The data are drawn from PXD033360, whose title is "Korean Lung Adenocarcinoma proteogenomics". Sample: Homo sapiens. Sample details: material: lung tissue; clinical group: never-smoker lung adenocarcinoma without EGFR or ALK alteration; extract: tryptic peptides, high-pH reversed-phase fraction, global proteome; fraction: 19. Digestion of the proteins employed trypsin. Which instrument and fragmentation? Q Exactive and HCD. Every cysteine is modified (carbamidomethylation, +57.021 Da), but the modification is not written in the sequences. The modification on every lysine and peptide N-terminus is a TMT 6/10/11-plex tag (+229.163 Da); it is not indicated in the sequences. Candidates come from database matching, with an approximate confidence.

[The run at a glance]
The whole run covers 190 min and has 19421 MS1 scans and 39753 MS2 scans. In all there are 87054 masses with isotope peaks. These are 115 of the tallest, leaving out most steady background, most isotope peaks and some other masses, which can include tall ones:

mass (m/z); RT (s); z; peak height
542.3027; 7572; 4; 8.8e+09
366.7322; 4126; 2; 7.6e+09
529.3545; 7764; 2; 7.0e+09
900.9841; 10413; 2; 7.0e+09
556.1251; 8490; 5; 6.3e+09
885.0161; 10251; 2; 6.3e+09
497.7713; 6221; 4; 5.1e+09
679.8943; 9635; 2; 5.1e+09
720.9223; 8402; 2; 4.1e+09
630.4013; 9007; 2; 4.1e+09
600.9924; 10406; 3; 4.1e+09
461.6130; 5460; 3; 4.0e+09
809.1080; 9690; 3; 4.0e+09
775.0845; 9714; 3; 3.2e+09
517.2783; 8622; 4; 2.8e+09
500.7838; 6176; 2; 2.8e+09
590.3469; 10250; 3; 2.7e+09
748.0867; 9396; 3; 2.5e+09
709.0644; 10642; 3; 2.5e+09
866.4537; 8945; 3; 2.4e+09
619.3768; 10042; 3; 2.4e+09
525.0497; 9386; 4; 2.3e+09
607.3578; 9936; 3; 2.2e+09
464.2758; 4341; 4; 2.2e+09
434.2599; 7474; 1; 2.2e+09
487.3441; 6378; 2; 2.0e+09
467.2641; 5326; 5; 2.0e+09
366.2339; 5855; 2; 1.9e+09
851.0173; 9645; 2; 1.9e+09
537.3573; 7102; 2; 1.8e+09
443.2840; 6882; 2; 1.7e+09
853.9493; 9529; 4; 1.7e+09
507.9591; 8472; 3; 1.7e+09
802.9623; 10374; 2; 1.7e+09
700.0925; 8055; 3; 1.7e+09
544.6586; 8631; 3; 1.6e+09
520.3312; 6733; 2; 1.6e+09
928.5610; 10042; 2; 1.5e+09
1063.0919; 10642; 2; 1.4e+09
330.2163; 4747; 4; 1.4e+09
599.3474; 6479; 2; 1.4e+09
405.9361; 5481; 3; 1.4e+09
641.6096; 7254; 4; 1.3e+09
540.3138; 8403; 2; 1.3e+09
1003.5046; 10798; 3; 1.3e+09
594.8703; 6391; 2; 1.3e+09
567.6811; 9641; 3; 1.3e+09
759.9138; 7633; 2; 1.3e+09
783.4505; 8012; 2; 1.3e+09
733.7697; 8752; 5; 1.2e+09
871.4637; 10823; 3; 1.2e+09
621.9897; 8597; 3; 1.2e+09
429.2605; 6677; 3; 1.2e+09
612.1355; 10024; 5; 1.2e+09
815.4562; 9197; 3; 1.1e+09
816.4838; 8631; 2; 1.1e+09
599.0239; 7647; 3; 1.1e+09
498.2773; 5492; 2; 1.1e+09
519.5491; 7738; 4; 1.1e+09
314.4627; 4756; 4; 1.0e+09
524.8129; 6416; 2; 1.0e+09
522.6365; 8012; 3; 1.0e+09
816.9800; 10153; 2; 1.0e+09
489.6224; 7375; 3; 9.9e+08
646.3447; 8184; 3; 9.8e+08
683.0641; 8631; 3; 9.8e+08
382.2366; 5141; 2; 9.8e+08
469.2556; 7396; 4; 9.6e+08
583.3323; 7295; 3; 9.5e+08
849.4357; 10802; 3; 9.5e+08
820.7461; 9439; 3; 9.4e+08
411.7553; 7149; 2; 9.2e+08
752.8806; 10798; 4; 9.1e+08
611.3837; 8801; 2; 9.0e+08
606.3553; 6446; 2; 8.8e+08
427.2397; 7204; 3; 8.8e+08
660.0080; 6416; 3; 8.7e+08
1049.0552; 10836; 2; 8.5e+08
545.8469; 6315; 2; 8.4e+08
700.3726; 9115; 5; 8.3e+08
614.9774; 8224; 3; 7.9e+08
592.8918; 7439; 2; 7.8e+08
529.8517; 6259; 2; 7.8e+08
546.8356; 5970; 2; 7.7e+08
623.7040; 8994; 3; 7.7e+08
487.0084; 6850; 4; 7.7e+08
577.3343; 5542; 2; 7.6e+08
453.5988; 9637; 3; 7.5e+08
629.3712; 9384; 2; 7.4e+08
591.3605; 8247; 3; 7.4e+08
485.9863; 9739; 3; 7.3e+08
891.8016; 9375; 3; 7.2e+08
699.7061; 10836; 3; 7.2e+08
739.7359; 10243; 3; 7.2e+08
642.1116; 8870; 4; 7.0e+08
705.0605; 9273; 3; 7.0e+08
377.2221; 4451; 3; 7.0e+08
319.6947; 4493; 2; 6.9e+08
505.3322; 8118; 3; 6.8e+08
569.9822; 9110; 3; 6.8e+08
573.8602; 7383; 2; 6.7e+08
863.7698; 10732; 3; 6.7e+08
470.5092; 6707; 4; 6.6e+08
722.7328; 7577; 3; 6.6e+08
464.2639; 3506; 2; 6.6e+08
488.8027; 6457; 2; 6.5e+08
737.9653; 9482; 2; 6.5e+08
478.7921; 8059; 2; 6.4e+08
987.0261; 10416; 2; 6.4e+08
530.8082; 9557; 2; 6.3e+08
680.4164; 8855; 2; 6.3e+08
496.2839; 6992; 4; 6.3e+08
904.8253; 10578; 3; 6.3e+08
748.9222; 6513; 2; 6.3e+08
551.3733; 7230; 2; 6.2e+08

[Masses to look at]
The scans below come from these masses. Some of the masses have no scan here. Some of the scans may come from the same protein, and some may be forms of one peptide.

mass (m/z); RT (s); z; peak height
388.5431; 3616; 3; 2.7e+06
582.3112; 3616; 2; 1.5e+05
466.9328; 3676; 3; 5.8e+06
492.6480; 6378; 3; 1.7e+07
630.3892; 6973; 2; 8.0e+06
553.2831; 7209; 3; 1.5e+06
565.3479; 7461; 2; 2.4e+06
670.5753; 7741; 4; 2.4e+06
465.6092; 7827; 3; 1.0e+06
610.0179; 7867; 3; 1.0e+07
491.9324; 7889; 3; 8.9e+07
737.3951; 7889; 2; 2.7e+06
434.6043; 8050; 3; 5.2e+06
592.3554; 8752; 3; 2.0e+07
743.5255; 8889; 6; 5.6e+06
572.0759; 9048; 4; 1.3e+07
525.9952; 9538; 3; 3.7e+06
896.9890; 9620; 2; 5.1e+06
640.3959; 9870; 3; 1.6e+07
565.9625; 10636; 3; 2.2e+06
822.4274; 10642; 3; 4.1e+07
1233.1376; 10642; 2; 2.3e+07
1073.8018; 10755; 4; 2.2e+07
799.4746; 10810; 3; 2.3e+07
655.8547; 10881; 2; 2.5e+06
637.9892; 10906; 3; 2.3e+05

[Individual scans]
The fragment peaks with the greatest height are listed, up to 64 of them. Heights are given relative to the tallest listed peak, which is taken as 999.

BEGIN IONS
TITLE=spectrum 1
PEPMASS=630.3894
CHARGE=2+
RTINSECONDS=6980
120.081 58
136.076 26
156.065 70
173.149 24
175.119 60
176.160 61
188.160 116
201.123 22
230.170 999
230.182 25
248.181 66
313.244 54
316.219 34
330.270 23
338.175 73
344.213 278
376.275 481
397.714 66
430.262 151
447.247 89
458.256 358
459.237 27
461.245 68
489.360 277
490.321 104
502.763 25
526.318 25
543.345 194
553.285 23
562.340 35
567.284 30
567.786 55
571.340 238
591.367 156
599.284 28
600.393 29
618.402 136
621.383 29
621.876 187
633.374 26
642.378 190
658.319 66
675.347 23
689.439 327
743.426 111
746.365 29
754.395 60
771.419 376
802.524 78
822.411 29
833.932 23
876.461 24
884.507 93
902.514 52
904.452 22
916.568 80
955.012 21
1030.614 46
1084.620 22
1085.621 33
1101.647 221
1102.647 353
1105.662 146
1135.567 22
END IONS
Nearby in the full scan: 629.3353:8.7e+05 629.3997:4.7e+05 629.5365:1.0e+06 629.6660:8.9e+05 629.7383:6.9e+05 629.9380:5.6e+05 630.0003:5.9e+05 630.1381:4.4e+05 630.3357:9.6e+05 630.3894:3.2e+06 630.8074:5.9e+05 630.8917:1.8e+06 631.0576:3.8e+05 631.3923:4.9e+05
What each peak is: 230.170: tag ion | 316.219: a1 | 344.213: b1 | 376.275: y1 | 430.262: a2 | 458.256: b2 | 489.360: y2 | 543.345: a3 | 571.340: b3 | 600.393: y3-H2O | 618.402: y3 | 621.383: precursor-H2O++ | 621.876: precursor-NH3++ | 642.378: b4 | 689.439: y4 | 743.426: a5 | 754.395: b5-NH3 | 771.419: b5 | 802.524: y5 | 884.507: b6 | 916.568: y6
First choice: NNIAEIK
Chance of being right: 99%

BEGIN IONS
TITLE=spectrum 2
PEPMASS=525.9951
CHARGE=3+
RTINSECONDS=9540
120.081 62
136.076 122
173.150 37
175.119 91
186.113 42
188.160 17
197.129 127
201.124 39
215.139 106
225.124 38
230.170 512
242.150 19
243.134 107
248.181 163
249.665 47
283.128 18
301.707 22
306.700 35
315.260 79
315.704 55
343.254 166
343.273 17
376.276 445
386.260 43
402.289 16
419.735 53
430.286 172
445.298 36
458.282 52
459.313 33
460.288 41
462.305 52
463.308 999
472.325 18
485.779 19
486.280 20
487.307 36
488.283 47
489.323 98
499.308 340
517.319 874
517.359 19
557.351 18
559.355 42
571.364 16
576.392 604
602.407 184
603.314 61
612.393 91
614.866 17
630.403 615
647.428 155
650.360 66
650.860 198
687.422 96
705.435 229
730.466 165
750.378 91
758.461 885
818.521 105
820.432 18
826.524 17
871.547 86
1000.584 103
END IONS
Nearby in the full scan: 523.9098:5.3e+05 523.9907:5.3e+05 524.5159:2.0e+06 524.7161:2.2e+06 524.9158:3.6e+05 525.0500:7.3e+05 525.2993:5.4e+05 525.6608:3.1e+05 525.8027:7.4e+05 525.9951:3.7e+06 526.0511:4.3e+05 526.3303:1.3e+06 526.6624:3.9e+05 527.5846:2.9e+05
What each peak is: 201.124: internal-SL | 215.139: internal-LE-CO | 225.124: internal-LE-H2O | 230.170: tag ion | 242.150: internal-LQ | 243.134: internal-LE | 315.260: a1 | 343.254: b1 | 376.276: y1 | 402.289: a2 | 430.286: b2 | 445.298: y2-H2O | 463.308: y2 | 489.323: a3 | 499.308: b3-H2O | 517.319: b3 | 576.392: y3 | 602.407: a4 | 612.393: b4-H2O | 630.403: b4 | 687.422: y4-H2O | 705.435: y4 | 730.466: a5 | 758.461: b5 | 818.521: y5 | 871.547: b6 | 1000.584: b7
First choice: LSSLQLELSK
Chance of being right: 99%

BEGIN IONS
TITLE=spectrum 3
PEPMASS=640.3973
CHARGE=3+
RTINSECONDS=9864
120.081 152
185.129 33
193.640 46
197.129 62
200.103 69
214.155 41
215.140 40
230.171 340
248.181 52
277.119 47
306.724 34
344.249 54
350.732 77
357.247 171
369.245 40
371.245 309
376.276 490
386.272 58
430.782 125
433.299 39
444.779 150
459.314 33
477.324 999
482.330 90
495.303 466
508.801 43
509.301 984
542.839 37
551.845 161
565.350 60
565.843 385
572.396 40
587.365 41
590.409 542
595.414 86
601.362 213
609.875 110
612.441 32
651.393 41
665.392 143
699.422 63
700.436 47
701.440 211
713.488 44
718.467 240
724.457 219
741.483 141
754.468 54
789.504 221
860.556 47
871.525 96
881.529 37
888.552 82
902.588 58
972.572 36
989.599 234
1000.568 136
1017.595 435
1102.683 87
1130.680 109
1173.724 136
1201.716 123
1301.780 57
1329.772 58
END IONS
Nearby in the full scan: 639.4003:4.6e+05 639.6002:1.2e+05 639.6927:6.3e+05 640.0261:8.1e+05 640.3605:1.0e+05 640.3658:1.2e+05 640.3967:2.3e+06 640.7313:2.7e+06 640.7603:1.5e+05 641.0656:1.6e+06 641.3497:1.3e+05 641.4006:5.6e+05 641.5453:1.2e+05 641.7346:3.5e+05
What each peak is: 120.081: imm. F | 185.129: internal-LA | 193.640: b1++ | 197.129: internal-LT-H2O | 200.103: internal-AQ | 215.140: internal-LT | 230.171: tag ion | 277.119: internal-EF | 306.724: b3++ | 350.732: y4-H2O++ | 371.245: b4++ | 376.276: y1 | 386.272: b1 | 444.779: b5++ | 459.314: y2-H2O | 477.324: y2 | 482.330: b2-NH3 | 509.301: b6++ | 565.843: b7++ | 572.396: y3-H2O | 590.409: y3 | 595.414: b3-NH3 | 601.362: b8++ | 612.441: b3 | 665.392: b9++ | 701.440: y4-NH3 | 713.488: a4 | 718.467: y4 | 724.457: b4-NH3 | 741.483: b4 | 789.504: y5 | 860.556: a5 | 871.525: b5-NH3 | 888.552: b5 | 902.588: y6 | 989.599: a6 | 1000.568: b6-NH3 | 1017.595: b6 | 1102.683: a7 | 1130.680: b7 | 1173.724: a8 | 1201.716: b8 | 1301.780: a9 | 1329.772: b9
First choice: RLLEFELAQLTK
Chance of being right: 99%

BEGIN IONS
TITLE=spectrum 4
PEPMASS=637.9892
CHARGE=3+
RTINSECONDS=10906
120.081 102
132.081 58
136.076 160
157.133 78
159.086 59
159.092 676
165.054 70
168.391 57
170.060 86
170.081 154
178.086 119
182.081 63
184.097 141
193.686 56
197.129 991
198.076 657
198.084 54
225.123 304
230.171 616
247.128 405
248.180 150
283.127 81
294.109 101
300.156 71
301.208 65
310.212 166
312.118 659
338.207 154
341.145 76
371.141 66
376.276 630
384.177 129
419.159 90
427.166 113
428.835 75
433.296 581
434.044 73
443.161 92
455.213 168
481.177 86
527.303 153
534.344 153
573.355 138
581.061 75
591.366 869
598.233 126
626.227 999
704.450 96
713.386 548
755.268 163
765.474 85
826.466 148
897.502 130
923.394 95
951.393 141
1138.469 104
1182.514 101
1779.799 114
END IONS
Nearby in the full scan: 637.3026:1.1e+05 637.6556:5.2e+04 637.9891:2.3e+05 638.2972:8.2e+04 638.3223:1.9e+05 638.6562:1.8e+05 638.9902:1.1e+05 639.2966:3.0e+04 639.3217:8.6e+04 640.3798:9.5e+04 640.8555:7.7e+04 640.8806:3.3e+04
What each peak is: nothing assigned
First choice: unidentified

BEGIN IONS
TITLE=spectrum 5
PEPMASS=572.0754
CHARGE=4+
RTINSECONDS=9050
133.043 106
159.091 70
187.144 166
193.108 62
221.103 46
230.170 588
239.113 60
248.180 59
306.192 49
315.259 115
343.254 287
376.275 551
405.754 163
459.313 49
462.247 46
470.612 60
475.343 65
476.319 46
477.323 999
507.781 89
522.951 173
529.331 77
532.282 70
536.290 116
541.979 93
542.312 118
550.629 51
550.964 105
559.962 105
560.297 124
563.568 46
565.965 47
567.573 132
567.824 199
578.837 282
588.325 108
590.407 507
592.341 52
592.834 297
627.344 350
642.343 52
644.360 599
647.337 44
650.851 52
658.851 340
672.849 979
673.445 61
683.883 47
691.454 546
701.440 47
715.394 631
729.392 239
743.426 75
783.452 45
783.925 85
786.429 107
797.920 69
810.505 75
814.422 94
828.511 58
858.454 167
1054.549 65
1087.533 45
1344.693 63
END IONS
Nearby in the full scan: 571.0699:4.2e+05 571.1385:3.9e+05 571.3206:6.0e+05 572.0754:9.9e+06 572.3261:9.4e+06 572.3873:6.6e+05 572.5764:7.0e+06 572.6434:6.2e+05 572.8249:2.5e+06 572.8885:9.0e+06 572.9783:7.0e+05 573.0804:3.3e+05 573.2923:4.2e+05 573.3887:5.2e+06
What each peak is: 133.043: imm. C(cam) | 159.091: imm. W | 221.103: internal-HT-H2O | 230.170: tag ion | 239.113: internal-HT | 315.259: a1 | 343.254: b1 | 376.275: y1 | 405.754: y5-H2O++ | 459.313: y2-H2O | 477.323: y2 | 507.781: b6++ | 529.331: b2 | 532.282: b11+++ | 536.290: b7++ | 542.312: y7-H2O++ | 565.965: b12+++ | 567.573: precursor-H2O++++ | 567.824: precursor-NH3++++ | 590.407: y3 | 592.834: b8++ | 644.360: b3 | 672.849: b9++ | 673.445: y4-H2O | 691.454: y4 | 729.392: b10++ | 743.426: b4 | 797.920: b11++ | 810.505: y5-H2O | 828.511: y5 | 858.454: b5 | 1054.549: b7-NH3 | 1344.693: b9
First choice: LWDVDRGICIHTLTK
Chance of being right: 99%

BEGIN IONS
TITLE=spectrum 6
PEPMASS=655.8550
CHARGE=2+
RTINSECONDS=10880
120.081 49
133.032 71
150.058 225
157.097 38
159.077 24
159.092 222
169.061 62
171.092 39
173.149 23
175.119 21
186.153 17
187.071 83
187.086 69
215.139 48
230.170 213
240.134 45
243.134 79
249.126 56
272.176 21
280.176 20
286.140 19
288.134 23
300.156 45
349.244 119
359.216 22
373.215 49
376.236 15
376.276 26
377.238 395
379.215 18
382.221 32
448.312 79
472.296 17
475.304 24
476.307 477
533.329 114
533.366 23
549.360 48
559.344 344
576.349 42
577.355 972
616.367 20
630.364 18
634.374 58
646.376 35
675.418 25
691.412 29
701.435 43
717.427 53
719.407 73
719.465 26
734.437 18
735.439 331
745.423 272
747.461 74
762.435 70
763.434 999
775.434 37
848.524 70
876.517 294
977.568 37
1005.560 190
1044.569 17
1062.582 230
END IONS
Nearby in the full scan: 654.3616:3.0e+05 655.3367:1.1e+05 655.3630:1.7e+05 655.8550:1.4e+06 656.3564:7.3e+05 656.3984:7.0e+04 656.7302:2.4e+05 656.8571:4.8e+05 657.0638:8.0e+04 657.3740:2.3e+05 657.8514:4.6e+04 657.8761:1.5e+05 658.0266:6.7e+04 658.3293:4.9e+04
What each peak is: 120.081: imm. F | 150.058: y1 | 157.097: internal-GV | 159.077: internal-EG-CO | 159.092: imm. W | 169.061: internal-EG-H2O | 187.071: internal-EG | 215.139: internal-IE-CO | 230.170: tag ion | 243.134: internal-IE | 249.126: y2 | 286.140: internal-EGV | 288.134: internal-TW | 300.156: internal-IEG | 349.244: a1 | 377.238: b1 | 448.312: a2 | 476.307: b2 | 549.360: a3 | 559.344: b3-H2O | 577.355: b3 | 735.439: a4 | 745.423: b4-H2O | 763.434: b4 | 848.524: a5 | 876.517: b5 | 977.568: a6 | 1005.560: b6 | 1044.569: b7-H2O | 1062.582: b7
First choice: FVTWIEGVM
Chance of being right: 99%

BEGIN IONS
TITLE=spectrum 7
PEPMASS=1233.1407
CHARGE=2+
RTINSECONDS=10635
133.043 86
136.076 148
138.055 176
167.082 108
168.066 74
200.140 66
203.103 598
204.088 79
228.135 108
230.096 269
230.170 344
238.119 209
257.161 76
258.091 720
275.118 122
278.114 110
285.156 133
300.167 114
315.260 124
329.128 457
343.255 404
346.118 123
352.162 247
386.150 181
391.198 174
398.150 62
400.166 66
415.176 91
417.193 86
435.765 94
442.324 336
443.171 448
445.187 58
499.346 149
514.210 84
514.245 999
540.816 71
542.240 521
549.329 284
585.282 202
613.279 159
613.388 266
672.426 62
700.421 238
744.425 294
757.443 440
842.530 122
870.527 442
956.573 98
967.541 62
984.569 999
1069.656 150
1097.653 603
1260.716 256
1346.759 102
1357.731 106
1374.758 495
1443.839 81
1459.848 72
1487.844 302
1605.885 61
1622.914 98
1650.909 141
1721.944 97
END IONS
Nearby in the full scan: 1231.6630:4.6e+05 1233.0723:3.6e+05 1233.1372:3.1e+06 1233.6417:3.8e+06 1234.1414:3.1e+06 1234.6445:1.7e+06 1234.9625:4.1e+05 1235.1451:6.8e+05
What each peak is: 133.043: imm. C(cam) | 136.076: imm. Y | 200.140: internal-LN-CO | 203.103: y2 | 228.135: internal-LN | 230.096: internal-PC-CO | 230.170: tag ion | 258.091: internal-PC | 278.114: internal-YN | 285.156: internal-GLN | 315.260: a1 | 329.128: internal-APC | 343.255: b1 | 346.118: internal-CAGG | 386.150: internal-PCAG | 391.198: internal-NIY | 400.166: internal-APCA | 442.324: b2 | 443.171: internal-PCAGG | 499.346: b3 | 542.240: internal-PCAGGV | 613.388: b4 | 672.426: a5 | 700.421: b5 | 757.443: b6 | 842.530: a7 | 870.527: b7 | 956.573: a8 | 967.541: b8-NH3 | 984.569: b8 | 1069.656: a9 | 1097.653: b9 | 1260.716: b10 | 1346.759: a11 | 1357.731: b11-NH3 | 1374.758: b11 | 1459.848: a12 | 1487.844: b12 | 1622.914: a13 | 1650.909: b13 | 1721.944: b14
First choice: IVGNSGLNIYNLYAPCAGGVPS
Chance of being right: 99%

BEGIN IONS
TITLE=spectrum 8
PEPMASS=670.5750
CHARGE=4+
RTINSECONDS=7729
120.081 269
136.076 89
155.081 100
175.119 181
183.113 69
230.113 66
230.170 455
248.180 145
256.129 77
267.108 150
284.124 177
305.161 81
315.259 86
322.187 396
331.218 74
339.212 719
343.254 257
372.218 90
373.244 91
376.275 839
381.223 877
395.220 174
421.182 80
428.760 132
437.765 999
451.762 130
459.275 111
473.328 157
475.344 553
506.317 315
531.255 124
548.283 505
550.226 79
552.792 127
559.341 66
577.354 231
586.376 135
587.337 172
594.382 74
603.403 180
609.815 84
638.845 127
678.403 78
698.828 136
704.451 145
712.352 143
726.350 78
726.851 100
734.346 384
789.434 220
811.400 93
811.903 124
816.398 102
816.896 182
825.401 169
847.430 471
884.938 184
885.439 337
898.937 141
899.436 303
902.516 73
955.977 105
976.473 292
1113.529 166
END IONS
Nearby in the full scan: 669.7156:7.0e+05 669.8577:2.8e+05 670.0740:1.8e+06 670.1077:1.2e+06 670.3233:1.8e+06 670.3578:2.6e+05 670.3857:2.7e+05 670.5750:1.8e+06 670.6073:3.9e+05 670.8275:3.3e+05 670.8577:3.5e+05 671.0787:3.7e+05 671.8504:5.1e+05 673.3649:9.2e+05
What each peak is: 120.081: imm. F | 136.076: imm. Y | 175.119: y1 | 230.170: tag ion | 284.124: internal-PGE | 305.161: y2-NH3 | 315.259: a1 | 322.187: y2 | 343.254: b1 | 421.182: internal-PGEH | 506.317: b2 | 531.255: y4-NH3 | 548.283: y4 | 550.226: internal-PGEHE | 559.341: b3-H2O | 577.354: b3 | 698.828: y12++ | 734.346: y6 | 789.434: b5-CH4SO | 847.430: y7 | 902.516: b6-CH4SO | 976.473: y8 | 1113.529: y9
First choice: IYAM(ox)EISDNPGEHELGEPEFR isolated at M+1
Chance of being right: 85%

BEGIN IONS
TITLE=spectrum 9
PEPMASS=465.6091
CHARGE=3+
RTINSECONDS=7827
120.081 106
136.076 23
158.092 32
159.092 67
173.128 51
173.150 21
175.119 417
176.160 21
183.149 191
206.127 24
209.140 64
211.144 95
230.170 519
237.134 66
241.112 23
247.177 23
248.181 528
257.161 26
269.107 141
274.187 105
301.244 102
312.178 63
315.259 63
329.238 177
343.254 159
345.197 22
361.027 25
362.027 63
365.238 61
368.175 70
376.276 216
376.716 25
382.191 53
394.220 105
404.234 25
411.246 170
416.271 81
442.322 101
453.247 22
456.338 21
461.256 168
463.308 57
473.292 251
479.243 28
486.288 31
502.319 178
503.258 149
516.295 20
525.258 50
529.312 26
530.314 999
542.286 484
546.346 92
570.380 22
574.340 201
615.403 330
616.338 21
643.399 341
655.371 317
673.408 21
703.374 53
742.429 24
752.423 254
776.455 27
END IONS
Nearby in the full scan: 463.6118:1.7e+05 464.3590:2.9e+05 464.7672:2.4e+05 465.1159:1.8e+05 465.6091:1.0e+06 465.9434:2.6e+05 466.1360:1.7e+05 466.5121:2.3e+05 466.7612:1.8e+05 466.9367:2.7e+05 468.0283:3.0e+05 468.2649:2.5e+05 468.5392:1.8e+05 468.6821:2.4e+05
What each peak is: 158.092: y1-NH3 | 175.119: y1 | 183.149: internal-LP-CO | 206.127: y3++ | 209.140: internal-HV-CO | 211.144: internal-LP | 230.170: tag ion | 237.134: internal-HV | 241.112: internal-MH-CO | 257.161: y2-NH3 | 269.107: internal-MH | 274.187: y2 | 301.244: a1 | 329.238: b1 | 368.175: internal-MHV | 376.716: y6++ | 382.191: internal-LMH | 394.220: y3-NH3 | 411.246: y3 | 416.271: b2 | 473.292: b3 | 479.243: internal-PLMH | 502.319: a4 | 525.258: y4-NH3 | 530.314: b4 | 542.286: y4 | 615.403: a5 | 643.399: b5 | 655.371: y5 | 752.423: y6
First choice: VSGGLPLMHVR
Chance of being right: 99%

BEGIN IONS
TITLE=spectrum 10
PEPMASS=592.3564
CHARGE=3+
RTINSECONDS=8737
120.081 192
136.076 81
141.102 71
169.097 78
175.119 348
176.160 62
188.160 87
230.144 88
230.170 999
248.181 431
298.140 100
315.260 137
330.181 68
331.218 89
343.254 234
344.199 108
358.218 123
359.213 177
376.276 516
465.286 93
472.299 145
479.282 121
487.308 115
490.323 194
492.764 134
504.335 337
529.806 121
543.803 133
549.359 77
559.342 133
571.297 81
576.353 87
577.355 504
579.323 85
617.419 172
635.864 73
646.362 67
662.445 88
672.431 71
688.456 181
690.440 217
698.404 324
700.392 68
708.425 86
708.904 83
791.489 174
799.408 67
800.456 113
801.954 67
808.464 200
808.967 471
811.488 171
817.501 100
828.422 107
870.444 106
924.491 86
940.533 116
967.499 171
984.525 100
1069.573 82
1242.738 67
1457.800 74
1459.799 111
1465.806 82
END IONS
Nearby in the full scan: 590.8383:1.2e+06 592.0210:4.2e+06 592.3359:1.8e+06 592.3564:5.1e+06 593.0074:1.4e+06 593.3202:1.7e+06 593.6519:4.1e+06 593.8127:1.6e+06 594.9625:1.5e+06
What each peak is: 230.170: tag ion | 331.218: a1 | 358.218: b4++ | 359.213: b1 | 376.276: y1 | 472.299: b2 | 479.282: b6++ | 487.308: y2-NH3 | 504.335: y2 | 543.803: b7++ | 579.323: b8++ | 617.419: y3 | 635.864: b9++ | 688.456: y4 | 698.404: b4-NH3 | 708.425: y10++ | 811.488: b5-NH3 | 817.501: y5 | 940.533: b6-NH3 | 1069.573: b7-NH3
First choice: ELSRIEEALQK isolated at M+1
Chance of being right: 99%

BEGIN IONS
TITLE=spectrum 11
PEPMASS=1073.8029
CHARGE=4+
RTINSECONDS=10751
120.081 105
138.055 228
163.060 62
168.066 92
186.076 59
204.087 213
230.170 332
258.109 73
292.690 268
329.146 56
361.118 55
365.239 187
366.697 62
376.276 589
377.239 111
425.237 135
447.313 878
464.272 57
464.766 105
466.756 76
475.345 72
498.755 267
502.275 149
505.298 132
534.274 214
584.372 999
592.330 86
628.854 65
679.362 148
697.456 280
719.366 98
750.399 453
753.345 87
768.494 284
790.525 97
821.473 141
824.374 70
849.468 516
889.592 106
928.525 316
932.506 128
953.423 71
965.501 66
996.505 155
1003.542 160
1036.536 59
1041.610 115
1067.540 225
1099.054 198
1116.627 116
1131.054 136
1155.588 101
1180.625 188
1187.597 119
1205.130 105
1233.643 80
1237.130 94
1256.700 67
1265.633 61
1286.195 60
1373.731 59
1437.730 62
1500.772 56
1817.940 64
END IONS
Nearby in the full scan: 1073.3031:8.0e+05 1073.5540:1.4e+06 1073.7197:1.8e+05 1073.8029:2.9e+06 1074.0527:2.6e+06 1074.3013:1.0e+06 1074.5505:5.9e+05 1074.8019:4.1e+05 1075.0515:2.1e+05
What each peak is: nothing assigned
First choice: unassigned

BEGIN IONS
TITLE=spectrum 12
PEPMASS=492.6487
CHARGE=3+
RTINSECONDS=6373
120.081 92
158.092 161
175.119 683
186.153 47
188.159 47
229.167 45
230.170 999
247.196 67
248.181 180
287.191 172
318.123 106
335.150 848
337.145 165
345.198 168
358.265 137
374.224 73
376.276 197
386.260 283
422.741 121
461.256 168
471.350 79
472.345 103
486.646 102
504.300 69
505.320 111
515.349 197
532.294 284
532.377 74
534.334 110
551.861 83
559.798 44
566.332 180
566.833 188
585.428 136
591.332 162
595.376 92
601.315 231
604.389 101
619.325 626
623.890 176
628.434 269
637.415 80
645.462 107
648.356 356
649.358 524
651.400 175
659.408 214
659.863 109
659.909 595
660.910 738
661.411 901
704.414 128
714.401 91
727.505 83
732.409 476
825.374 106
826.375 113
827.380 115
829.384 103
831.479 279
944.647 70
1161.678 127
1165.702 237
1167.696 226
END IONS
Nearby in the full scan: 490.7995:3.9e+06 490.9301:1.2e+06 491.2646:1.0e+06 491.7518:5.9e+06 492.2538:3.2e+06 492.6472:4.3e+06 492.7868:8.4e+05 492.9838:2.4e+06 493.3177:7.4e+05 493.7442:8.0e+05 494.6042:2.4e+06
What each peak is: 158.092: y1-NH3 | 175.119: y1 | 230.170: tag ion | 287.191: b1 | 374.224: b2 | 461.256: b3 | 486.646: precursor-H2O+++ | 504.300: a4 | 515.349: y2-NH3 | 532.294: b4 | 532.377: y2 | 551.861: y8++ | 591.332: a5 | 595.376: y9++ | 601.315: b5-H2O | 619.325: b5 | 628.434: y3-NH3 | 645.462: y3 | 704.414: a6 | 714.401: b6-H2O | 727.505: y4-NH3 | 732.409: b6 | 831.479: b7 | 944.647: y6
First choice: GSSASLVLKR
Chance of being right: 99%

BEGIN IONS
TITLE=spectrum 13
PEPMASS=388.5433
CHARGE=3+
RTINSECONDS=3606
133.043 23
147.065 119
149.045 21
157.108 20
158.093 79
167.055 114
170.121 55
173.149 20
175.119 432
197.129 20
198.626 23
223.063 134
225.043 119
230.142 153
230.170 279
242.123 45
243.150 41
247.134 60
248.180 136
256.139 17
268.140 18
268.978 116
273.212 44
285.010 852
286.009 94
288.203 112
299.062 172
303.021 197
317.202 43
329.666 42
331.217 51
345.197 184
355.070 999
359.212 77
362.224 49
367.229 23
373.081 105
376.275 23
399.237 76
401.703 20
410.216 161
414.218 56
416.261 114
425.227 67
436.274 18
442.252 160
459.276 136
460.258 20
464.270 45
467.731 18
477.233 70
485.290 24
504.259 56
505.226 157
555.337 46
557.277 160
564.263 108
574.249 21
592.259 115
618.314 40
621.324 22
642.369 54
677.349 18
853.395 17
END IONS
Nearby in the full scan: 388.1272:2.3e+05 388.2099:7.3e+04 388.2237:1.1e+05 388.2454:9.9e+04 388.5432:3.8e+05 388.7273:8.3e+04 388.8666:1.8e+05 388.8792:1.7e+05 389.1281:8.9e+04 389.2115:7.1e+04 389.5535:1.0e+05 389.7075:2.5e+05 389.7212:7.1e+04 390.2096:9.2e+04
What each peak is: 133.043: imm. C(cam) | 157.108: y1-H2O | 158.093: y1-NH3 | 175.119: y1 | 230.142: y3++ | 230.170: tag ion | 317.202: a1 | 331.217: y2 | 345.197: b1 | 401.703: y6-NH3++ | 410.216: y6++ | 442.252: y3-NH3 | 459.276: y3 | 477.233: a2 | 505.226: b2 | 555.337: y4-NH3 | 564.263: a3 | 574.249: b3-H2O | 592.259: b3 | 642.369: y5-NH3
First choice: DCSIQRR
Chance of being right: 99%

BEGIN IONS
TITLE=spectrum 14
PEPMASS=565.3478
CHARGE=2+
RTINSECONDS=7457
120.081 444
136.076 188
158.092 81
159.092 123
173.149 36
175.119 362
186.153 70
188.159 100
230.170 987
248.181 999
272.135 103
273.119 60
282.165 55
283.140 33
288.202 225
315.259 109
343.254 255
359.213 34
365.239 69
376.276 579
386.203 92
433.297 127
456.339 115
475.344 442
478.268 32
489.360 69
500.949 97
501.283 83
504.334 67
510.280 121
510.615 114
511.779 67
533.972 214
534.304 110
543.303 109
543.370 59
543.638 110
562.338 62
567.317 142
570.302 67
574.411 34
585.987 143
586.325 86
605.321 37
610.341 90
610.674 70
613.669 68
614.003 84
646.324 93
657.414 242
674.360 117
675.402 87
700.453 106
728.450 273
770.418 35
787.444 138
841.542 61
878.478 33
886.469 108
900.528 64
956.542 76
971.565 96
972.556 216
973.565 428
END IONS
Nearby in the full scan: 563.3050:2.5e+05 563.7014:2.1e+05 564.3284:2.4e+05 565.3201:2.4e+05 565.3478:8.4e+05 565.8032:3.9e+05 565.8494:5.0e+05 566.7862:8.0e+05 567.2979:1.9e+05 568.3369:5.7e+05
What each peak is: 158.092: y1-NH3 | 175.119: y1 | 230.170: tag ion | 272.135: y2-NH3 | 273.119: internal-SNA | 315.259: a1 | 343.254: b1 | 386.203: internal-LSNA | 456.339: b2 | 543.370: b3 | 570.302: y5-NH3 | 657.414: b4 | 674.360: y6 | 700.453: a5 | 728.450: b5 | 770.418: y7-NH3 | 787.444: y7 | 841.542: b6
First choice: LLSNAINR
Chance of being right: 99%

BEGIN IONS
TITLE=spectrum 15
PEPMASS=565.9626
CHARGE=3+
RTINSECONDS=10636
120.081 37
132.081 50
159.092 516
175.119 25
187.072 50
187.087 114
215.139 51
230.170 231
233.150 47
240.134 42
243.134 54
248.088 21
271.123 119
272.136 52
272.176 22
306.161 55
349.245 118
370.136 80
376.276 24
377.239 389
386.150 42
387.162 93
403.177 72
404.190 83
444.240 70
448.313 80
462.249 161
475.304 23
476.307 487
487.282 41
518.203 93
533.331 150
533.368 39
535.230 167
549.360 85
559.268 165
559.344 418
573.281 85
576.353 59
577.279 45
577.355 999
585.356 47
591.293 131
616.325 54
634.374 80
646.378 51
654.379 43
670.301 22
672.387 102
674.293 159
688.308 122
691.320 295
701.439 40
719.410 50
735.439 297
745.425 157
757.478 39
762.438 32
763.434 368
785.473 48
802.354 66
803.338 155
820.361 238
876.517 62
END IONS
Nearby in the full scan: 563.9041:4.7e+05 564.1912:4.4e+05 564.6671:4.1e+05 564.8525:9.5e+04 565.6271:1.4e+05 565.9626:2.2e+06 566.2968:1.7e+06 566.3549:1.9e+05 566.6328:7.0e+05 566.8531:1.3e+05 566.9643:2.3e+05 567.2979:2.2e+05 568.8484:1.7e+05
Against scan 6, this peptide measures about 385.17 Da heavier. Recurring here: that scan's b1, b2, b3, b4 and b5. Shifted by that mass: that scan's y1 to 535.230 (y4 here).
What each peak is: 120.081: imm. F | 159.092: imm. W | 187.072: internal-EG | 215.139: internal-IE-CO | 230.170: tag ion | 243.134: internal-IE | 248.088: y2 | 272.136: internal-RN(deam) | 349.245: a1 | 377.239: b1 | 387.162: y3-NH3 | 403.177: internal-MRN(deam) | 404.190: y3 | 444.240: internal-GVMR | 448.313: a2 | 476.307: b2 | 518.203: y4-NH3 | 535.230: y4 | 549.360: a3 | 559.344: b3-H2O | 577.355: b3 | 674.293: y6-NH3 | 691.320: y6 | 735.439: a4 | 745.425: b4-H2O | 763.434: b4 | 802.354: y7-H2O | 803.338: y7-NH3 | 820.361: y7 | 876.517: b5
First choice: FVTWIEGVMRN(deam)N
Chance of being right: 70%
Lower-ranked matches: FVTWIEGVMRNN(deam), probability 25%
Localization is not certain.

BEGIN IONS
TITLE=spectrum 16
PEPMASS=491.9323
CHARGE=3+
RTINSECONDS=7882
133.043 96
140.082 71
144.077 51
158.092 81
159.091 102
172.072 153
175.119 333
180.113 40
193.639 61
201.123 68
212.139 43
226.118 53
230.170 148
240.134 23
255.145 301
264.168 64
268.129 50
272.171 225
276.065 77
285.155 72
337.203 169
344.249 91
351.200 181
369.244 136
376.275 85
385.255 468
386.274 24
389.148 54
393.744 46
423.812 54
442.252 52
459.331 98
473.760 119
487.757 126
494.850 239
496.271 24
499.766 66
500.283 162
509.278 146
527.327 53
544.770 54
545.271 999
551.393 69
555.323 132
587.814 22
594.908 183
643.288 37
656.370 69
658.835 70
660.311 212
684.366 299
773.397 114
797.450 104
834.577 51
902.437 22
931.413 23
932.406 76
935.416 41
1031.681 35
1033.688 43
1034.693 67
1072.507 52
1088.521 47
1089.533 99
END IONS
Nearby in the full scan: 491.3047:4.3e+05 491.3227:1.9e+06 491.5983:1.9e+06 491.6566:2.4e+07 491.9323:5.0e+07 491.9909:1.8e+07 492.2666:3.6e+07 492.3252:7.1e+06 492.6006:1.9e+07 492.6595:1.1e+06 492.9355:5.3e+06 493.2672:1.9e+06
What each peak is: 133.043: imm. C(cam) | 158.092: y1-NH3 | 159.091: imm. W | 175.119: y1 | 193.639: b1++ | 230.170: tag ion | 255.145: y2-NH3 | 272.171: y2 | 276.065: internal-CD | 351.200: b3++ | 385.255: y3 | 386.274: b1 | 389.148: internal-LCD | 487.757: b5++ | 500.283: y4 | 545.271: b6++ | 555.323: b2-NH3 | 643.288: y5-NH3 | 660.311: y5 | 684.366: b3-NH3 | 773.397: y6 | 797.450: b4-NH3 | 902.437: y7 | 1072.507: b6-NH3 | 1088.521: y8 | 1089.533: b6
First choice: RWELCDIPR
Chance of being right: 99%

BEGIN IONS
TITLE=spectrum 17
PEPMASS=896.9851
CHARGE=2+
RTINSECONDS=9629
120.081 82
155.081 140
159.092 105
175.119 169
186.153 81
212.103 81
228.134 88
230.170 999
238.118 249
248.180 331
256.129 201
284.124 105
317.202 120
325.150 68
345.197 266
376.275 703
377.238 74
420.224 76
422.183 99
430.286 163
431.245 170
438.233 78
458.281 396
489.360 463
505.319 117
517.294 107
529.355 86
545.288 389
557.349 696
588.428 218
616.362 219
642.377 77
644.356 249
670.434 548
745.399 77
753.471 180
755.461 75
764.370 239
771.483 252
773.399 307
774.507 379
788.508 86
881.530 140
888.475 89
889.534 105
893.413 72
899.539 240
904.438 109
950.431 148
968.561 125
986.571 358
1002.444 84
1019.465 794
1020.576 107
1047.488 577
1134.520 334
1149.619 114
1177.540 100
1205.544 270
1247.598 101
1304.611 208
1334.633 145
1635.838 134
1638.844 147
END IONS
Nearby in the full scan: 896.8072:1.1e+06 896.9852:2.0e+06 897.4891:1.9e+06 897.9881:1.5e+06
What each peak is: 159.092: imm. W | 230.170: tag ion | 317.202: b1 | 376.275: y1 | 431.245: b2 | 489.360: y2 | 517.294: a3 | 545.288: b3 | 588.428: y3 | 616.362: a4 | 644.356: b4 | 745.399: a5 | 773.399: b5 | 774.507: y4 | 888.475: precursor-NH3++ | 889.534: y5 | 904.438: b6 | 1002.444: b7-NH3 | 1019.465: b7 | 1020.576: y6 | 1149.619: y7 | 1205.544: b8 | 1304.611: b9
First choice: SNNVEMDWVLK
Chance of being right: 99%

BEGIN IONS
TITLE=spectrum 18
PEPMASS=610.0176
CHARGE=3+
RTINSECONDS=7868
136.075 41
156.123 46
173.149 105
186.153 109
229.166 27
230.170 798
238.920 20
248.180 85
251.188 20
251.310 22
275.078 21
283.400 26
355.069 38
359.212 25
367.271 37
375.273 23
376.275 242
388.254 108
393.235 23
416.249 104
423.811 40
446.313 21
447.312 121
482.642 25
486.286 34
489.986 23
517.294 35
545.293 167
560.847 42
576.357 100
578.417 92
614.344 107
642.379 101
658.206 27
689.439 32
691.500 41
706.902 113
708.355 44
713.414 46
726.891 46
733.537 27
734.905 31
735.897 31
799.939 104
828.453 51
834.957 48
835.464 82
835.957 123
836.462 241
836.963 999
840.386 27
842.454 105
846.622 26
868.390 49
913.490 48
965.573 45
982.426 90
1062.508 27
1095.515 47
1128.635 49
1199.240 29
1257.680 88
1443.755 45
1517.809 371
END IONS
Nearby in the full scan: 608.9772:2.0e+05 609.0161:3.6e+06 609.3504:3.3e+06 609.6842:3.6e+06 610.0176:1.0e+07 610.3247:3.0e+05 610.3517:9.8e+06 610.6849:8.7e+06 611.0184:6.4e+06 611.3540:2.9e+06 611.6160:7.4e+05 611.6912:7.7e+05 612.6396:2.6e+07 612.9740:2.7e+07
What each peak is: 136.075: imm. Y | 230.170: tag ion | 367.271: y2++ | 376.275: y1 | 388.254: a1 | 416.249: b1 | 423.811: y3++ | 517.294: a2 | 545.293: b2 | 560.847: y5++ | 642.379: y6++ | 706.902: y7++ | 708.355: b3 | 726.891: b7++ | 733.537: y2 | 840.386: a4 | 846.622: y3 | 868.390: b4 | 982.426: b5 | 1095.515: b6
First choice: WEYCNLKK
Chance of being right: 99%

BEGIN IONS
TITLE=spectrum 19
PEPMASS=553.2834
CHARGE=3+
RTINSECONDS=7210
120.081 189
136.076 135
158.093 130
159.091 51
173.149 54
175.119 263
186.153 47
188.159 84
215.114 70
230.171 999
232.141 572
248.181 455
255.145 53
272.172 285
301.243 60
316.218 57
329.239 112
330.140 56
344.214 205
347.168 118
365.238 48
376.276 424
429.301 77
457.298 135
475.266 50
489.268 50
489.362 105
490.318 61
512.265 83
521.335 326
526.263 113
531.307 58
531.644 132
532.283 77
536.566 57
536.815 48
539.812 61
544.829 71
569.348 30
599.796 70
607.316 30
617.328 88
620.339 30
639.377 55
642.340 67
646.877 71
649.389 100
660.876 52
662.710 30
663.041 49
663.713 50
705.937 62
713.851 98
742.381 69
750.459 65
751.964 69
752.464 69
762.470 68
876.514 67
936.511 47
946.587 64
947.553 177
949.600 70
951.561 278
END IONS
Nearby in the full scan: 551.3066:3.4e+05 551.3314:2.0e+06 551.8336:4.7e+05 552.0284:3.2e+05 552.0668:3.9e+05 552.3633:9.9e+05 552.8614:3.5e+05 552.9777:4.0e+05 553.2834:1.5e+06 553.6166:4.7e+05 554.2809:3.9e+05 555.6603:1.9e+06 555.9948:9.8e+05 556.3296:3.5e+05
What each peak is: 120.081: imm. F | 136.076: imm. Y | 158.093: y1-NH3 | 175.119: y1 | 215.114: y2-NH3 | 230.171: tag ion | 232.141: y2 | 301.243: a1 | 329.239: b1 | 330.140: y3-NH3 | 347.168: y3 | 489.268: b2 | 526.263: b6++ | 599.796: b7++ | 607.316: y5 | 713.851: b9++ | 742.381: b4-NH3
First choice: VCNRYEFLN(deam)GR
Chance of being right: 99%

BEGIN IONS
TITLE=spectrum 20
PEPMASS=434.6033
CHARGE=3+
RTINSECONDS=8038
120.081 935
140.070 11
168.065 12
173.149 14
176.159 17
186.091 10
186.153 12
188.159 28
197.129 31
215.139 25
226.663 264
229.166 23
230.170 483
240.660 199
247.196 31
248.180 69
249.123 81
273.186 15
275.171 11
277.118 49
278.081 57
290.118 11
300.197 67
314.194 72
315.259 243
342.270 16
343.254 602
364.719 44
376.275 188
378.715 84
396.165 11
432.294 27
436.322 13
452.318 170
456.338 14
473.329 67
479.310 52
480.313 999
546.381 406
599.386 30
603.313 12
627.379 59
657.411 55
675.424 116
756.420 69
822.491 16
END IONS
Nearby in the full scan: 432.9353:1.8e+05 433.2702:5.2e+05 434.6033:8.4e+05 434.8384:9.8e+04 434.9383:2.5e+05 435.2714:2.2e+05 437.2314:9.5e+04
What each peak is: 120.081: imm. F | 230.170: tag ion | 240.660: b2++ | 249.123: internal-FE-CO | 277.118: internal-FE | 314.194: b3++ | 315.259: a1 | 343.254: b1 | 376.275: y1 | 378.715: b4++ | 452.318: a2 | 480.313: b2 | 546.381: y3 | 599.386: a3 | 627.379: b3 | 657.411: y4-H2O | 675.424: y4 | 756.420: b4 | 822.491: y5
First choice: IHFELGK
Chance of being right: 95%

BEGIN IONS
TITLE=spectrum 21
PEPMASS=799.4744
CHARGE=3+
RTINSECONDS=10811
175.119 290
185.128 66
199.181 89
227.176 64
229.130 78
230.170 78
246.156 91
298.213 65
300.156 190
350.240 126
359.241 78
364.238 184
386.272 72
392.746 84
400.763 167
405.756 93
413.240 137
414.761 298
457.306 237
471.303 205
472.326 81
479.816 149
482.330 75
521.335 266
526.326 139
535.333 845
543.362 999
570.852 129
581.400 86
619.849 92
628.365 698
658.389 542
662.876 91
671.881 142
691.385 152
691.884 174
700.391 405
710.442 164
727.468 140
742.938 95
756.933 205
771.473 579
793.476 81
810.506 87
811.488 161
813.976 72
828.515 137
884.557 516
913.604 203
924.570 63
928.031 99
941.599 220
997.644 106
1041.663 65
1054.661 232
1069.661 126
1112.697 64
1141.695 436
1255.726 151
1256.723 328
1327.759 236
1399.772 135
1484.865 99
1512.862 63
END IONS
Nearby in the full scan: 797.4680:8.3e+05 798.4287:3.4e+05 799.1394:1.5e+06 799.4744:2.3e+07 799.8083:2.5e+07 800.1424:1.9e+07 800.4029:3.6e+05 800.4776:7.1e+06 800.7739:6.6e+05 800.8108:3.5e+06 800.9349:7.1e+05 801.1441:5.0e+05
What each peak is: 175.119: y1 | 185.128: internal-AL | 199.181: internal-LL-CO | 227.176: internal-LL | 229.130: y2-NH3 | 230.170: tag ion | 246.156: y2 | 298.213: internal-ALL | 300.156: internal-LDA | 359.241: y3 | 364.238: b4++ | 386.272: b1 | 405.756: b5-H2O++ | 413.240: internal-LLDA | 414.761: b5++ | 471.303: b6++ | 472.326: y4 | 482.330: b2-NH3 | 535.333: b7++ | 543.362: y5 | 570.852: b8++ | 581.400: b3-NH3 | 619.849: b9-NH3++ | 628.365: b9++ | 658.389: y6 | 662.876: b10-H2O++ | 671.881: b10++ | 691.385: b11-H2O++ | 691.884: b11-NH3++ | 700.391: b11++ | 710.442: b4-NH3 | 727.468: b4 | 756.933: b12++ | 771.473: y7 | 793.476: precursor-H2O+++ | 810.506: b5-H2O | 811.488: b5-NH3 | 828.515: b5 | 884.557: y8 | 913.604: a6 | 924.570: b6-NH3 | 941.599: b6 | 997.644: y9 | 1041.663: a7 | 1054.661: y10 | 1069.661: b7 | 1141.695: y11 | 1255.726: b9 | 1256.723: y12 | 1327.759: y13 | 1399.772: b11 | 1484.865: a12 | 1512.862: b12
First choice: RLVETLQADSGLLLDALLAR
Chance of being right: 99%

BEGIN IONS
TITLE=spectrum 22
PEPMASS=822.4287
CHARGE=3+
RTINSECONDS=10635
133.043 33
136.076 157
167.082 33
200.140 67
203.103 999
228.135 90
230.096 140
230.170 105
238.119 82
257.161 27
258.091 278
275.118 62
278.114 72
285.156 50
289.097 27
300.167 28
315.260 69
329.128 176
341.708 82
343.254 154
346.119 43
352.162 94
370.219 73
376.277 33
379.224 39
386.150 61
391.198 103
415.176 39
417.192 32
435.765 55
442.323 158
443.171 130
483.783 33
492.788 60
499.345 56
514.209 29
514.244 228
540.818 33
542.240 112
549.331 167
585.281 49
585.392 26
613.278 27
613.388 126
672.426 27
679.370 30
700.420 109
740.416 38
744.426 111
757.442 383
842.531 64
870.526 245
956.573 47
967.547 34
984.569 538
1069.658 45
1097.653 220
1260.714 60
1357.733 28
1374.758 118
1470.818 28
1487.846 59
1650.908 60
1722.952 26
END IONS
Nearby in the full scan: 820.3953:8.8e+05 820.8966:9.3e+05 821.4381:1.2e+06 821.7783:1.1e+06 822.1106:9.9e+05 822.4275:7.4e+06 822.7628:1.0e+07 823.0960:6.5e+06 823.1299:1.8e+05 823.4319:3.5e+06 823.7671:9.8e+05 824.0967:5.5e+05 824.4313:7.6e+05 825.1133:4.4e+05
The same neutral mass as scan 7, at another charge and at about the same time. Recurring here: scan 7's b7, b8, b9, b10, b11, b12, b13 and y2.
What each peak is: 133.043: imm. C(cam) | 136.076: imm. Y | 200.140: internal-LN-CO | 203.103: y2 | 228.135: internal-LN | 230.096: internal-PC-CO | 230.170: tag ion | 258.091: internal-PC | 278.114: internal-YN | 285.156: internal-GLN | 289.097: internal-CAG | 315.260: a1 | 329.128: internal-APC | 343.254: b1 | 346.119: internal-CAGG | 386.150: internal-PCAG | 391.198: internal-NIY | 442.323: b2 | 443.171: internal-PCAGG | 499.345: b3 | 542.240: internal-PCAGGV | 585.392: a4 | 613.388: b4 | 672.426: a5 | 700.420: b5 | 740.416: b6-NH3 | 757.442: b6 | 842.531: a7 | 870.526: b7 | 956.573: a8 | 967.547: b8-NH3 | 984.569: b8 | 1069.658: a9 | 1097.653: b9 | 1260.714: b10 | 1357.733: b11-NH3 | 1374.758: b11 | 1470.818: b12-NH3 | 1487.846: b12 | 1650.908: b13
First choice: IVGNSGLNIYNLYAPCAGGVPS
Chance of being right: 99%

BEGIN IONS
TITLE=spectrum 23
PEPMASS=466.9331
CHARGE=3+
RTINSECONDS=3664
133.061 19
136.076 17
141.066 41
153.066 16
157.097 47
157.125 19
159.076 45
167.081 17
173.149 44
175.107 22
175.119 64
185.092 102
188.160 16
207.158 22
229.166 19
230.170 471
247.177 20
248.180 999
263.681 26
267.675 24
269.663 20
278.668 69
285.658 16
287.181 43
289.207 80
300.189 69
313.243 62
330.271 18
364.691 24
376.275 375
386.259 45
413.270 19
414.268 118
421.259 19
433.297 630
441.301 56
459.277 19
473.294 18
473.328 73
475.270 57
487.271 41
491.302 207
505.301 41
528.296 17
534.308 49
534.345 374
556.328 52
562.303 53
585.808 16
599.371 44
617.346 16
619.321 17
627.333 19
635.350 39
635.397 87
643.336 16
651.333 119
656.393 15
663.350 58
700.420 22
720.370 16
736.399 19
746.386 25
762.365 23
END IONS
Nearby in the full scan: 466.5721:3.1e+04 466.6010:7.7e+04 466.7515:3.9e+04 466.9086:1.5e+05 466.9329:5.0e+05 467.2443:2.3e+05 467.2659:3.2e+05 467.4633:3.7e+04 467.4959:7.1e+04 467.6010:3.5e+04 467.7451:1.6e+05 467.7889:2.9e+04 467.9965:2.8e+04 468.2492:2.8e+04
What each peak is: 230.170: tag ion | 267.675: y3++ | 376.275: y1 | 433.297: y2 | 475.270: b3 | 534.308: a4 | 534.345: y3 | 562.303: b4 | 635.397: y4 | 663.350: b5 | 746.386: b6-H2O
First choice: GTSSTTTTGK
Chance of being right: 99%

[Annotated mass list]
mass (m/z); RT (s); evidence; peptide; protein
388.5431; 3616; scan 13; DCSIQRR; PC (or a close relative)
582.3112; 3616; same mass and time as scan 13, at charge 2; DCSIQRR; PC (or a close relative)
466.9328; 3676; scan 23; GTSSTTTTGK; PLG
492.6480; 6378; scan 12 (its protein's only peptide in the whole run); GSSASLVLKR; SLC25A3 (rests on one peptide)
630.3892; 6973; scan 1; NNIAEIK; VPS13C
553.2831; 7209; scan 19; VCNRYEFLN(deam)GR; PLG
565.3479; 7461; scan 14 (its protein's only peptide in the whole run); LLSNAINR; SMURF2 (rests on one peptide)
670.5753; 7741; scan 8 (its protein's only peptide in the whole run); IYAM(ox)EISDNPGEHELGEPEFR isolated at M+1; AEBP1 (rests on one peptide)
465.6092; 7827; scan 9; VSGGLPLMHVR; VPS13C
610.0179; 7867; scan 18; WEYCNLKK; PLG
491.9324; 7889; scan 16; RWELCDIPR; PLG
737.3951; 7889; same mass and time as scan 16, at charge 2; RWELCDIPR; PLG
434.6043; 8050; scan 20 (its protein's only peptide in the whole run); IHFELGK; XRN1 (rests on one peptide)
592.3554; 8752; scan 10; ELSRIEEALQK isolated at M+1; VPS13C
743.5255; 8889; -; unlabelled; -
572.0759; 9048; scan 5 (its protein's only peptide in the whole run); LWDVDRGICIHTLTK; TBL1XR1 (rests on one peptide)
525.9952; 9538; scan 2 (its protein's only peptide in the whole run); LSSLQLELSK; VARS2 (rests on one peptide)
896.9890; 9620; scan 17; SNNVEMDWVLK; HNRNPH1
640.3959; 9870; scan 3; RLLEFELAQLTK; ROCK1
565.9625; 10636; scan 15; FVTWIEGVMRN(deam)N (site uncertain); PLG
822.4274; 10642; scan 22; IVGNSGLNIYNLYAPCAGGVPS; CTSA
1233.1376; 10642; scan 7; IVGNSGLNIYNLYAPCAGGVPS; CTSA
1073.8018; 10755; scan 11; unlabelled; -
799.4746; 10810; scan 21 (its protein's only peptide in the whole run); RLVETLQADSGLLLDALLAR; NOL3 (rests on one peptide)
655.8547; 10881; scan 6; FVTWIEGVM; PLG
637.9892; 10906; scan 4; unlabelled; -

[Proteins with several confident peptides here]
- Scans 1, 9 and 10: 3 peptides of Intermembrane lipid transfer protein VPS13C (VPS13C, Q709C8). These scans cover residues 114-124, 806-816 and 1102-1108 of its 3753 residues.
- Scans 6, 15, 16, 18, 19 and 23: 6 peptides of Plasminogen (PLG, P00747). These scans cover residues 253-261, 387-396, 446-453, 728-738 and 799-810 of its 810 residues.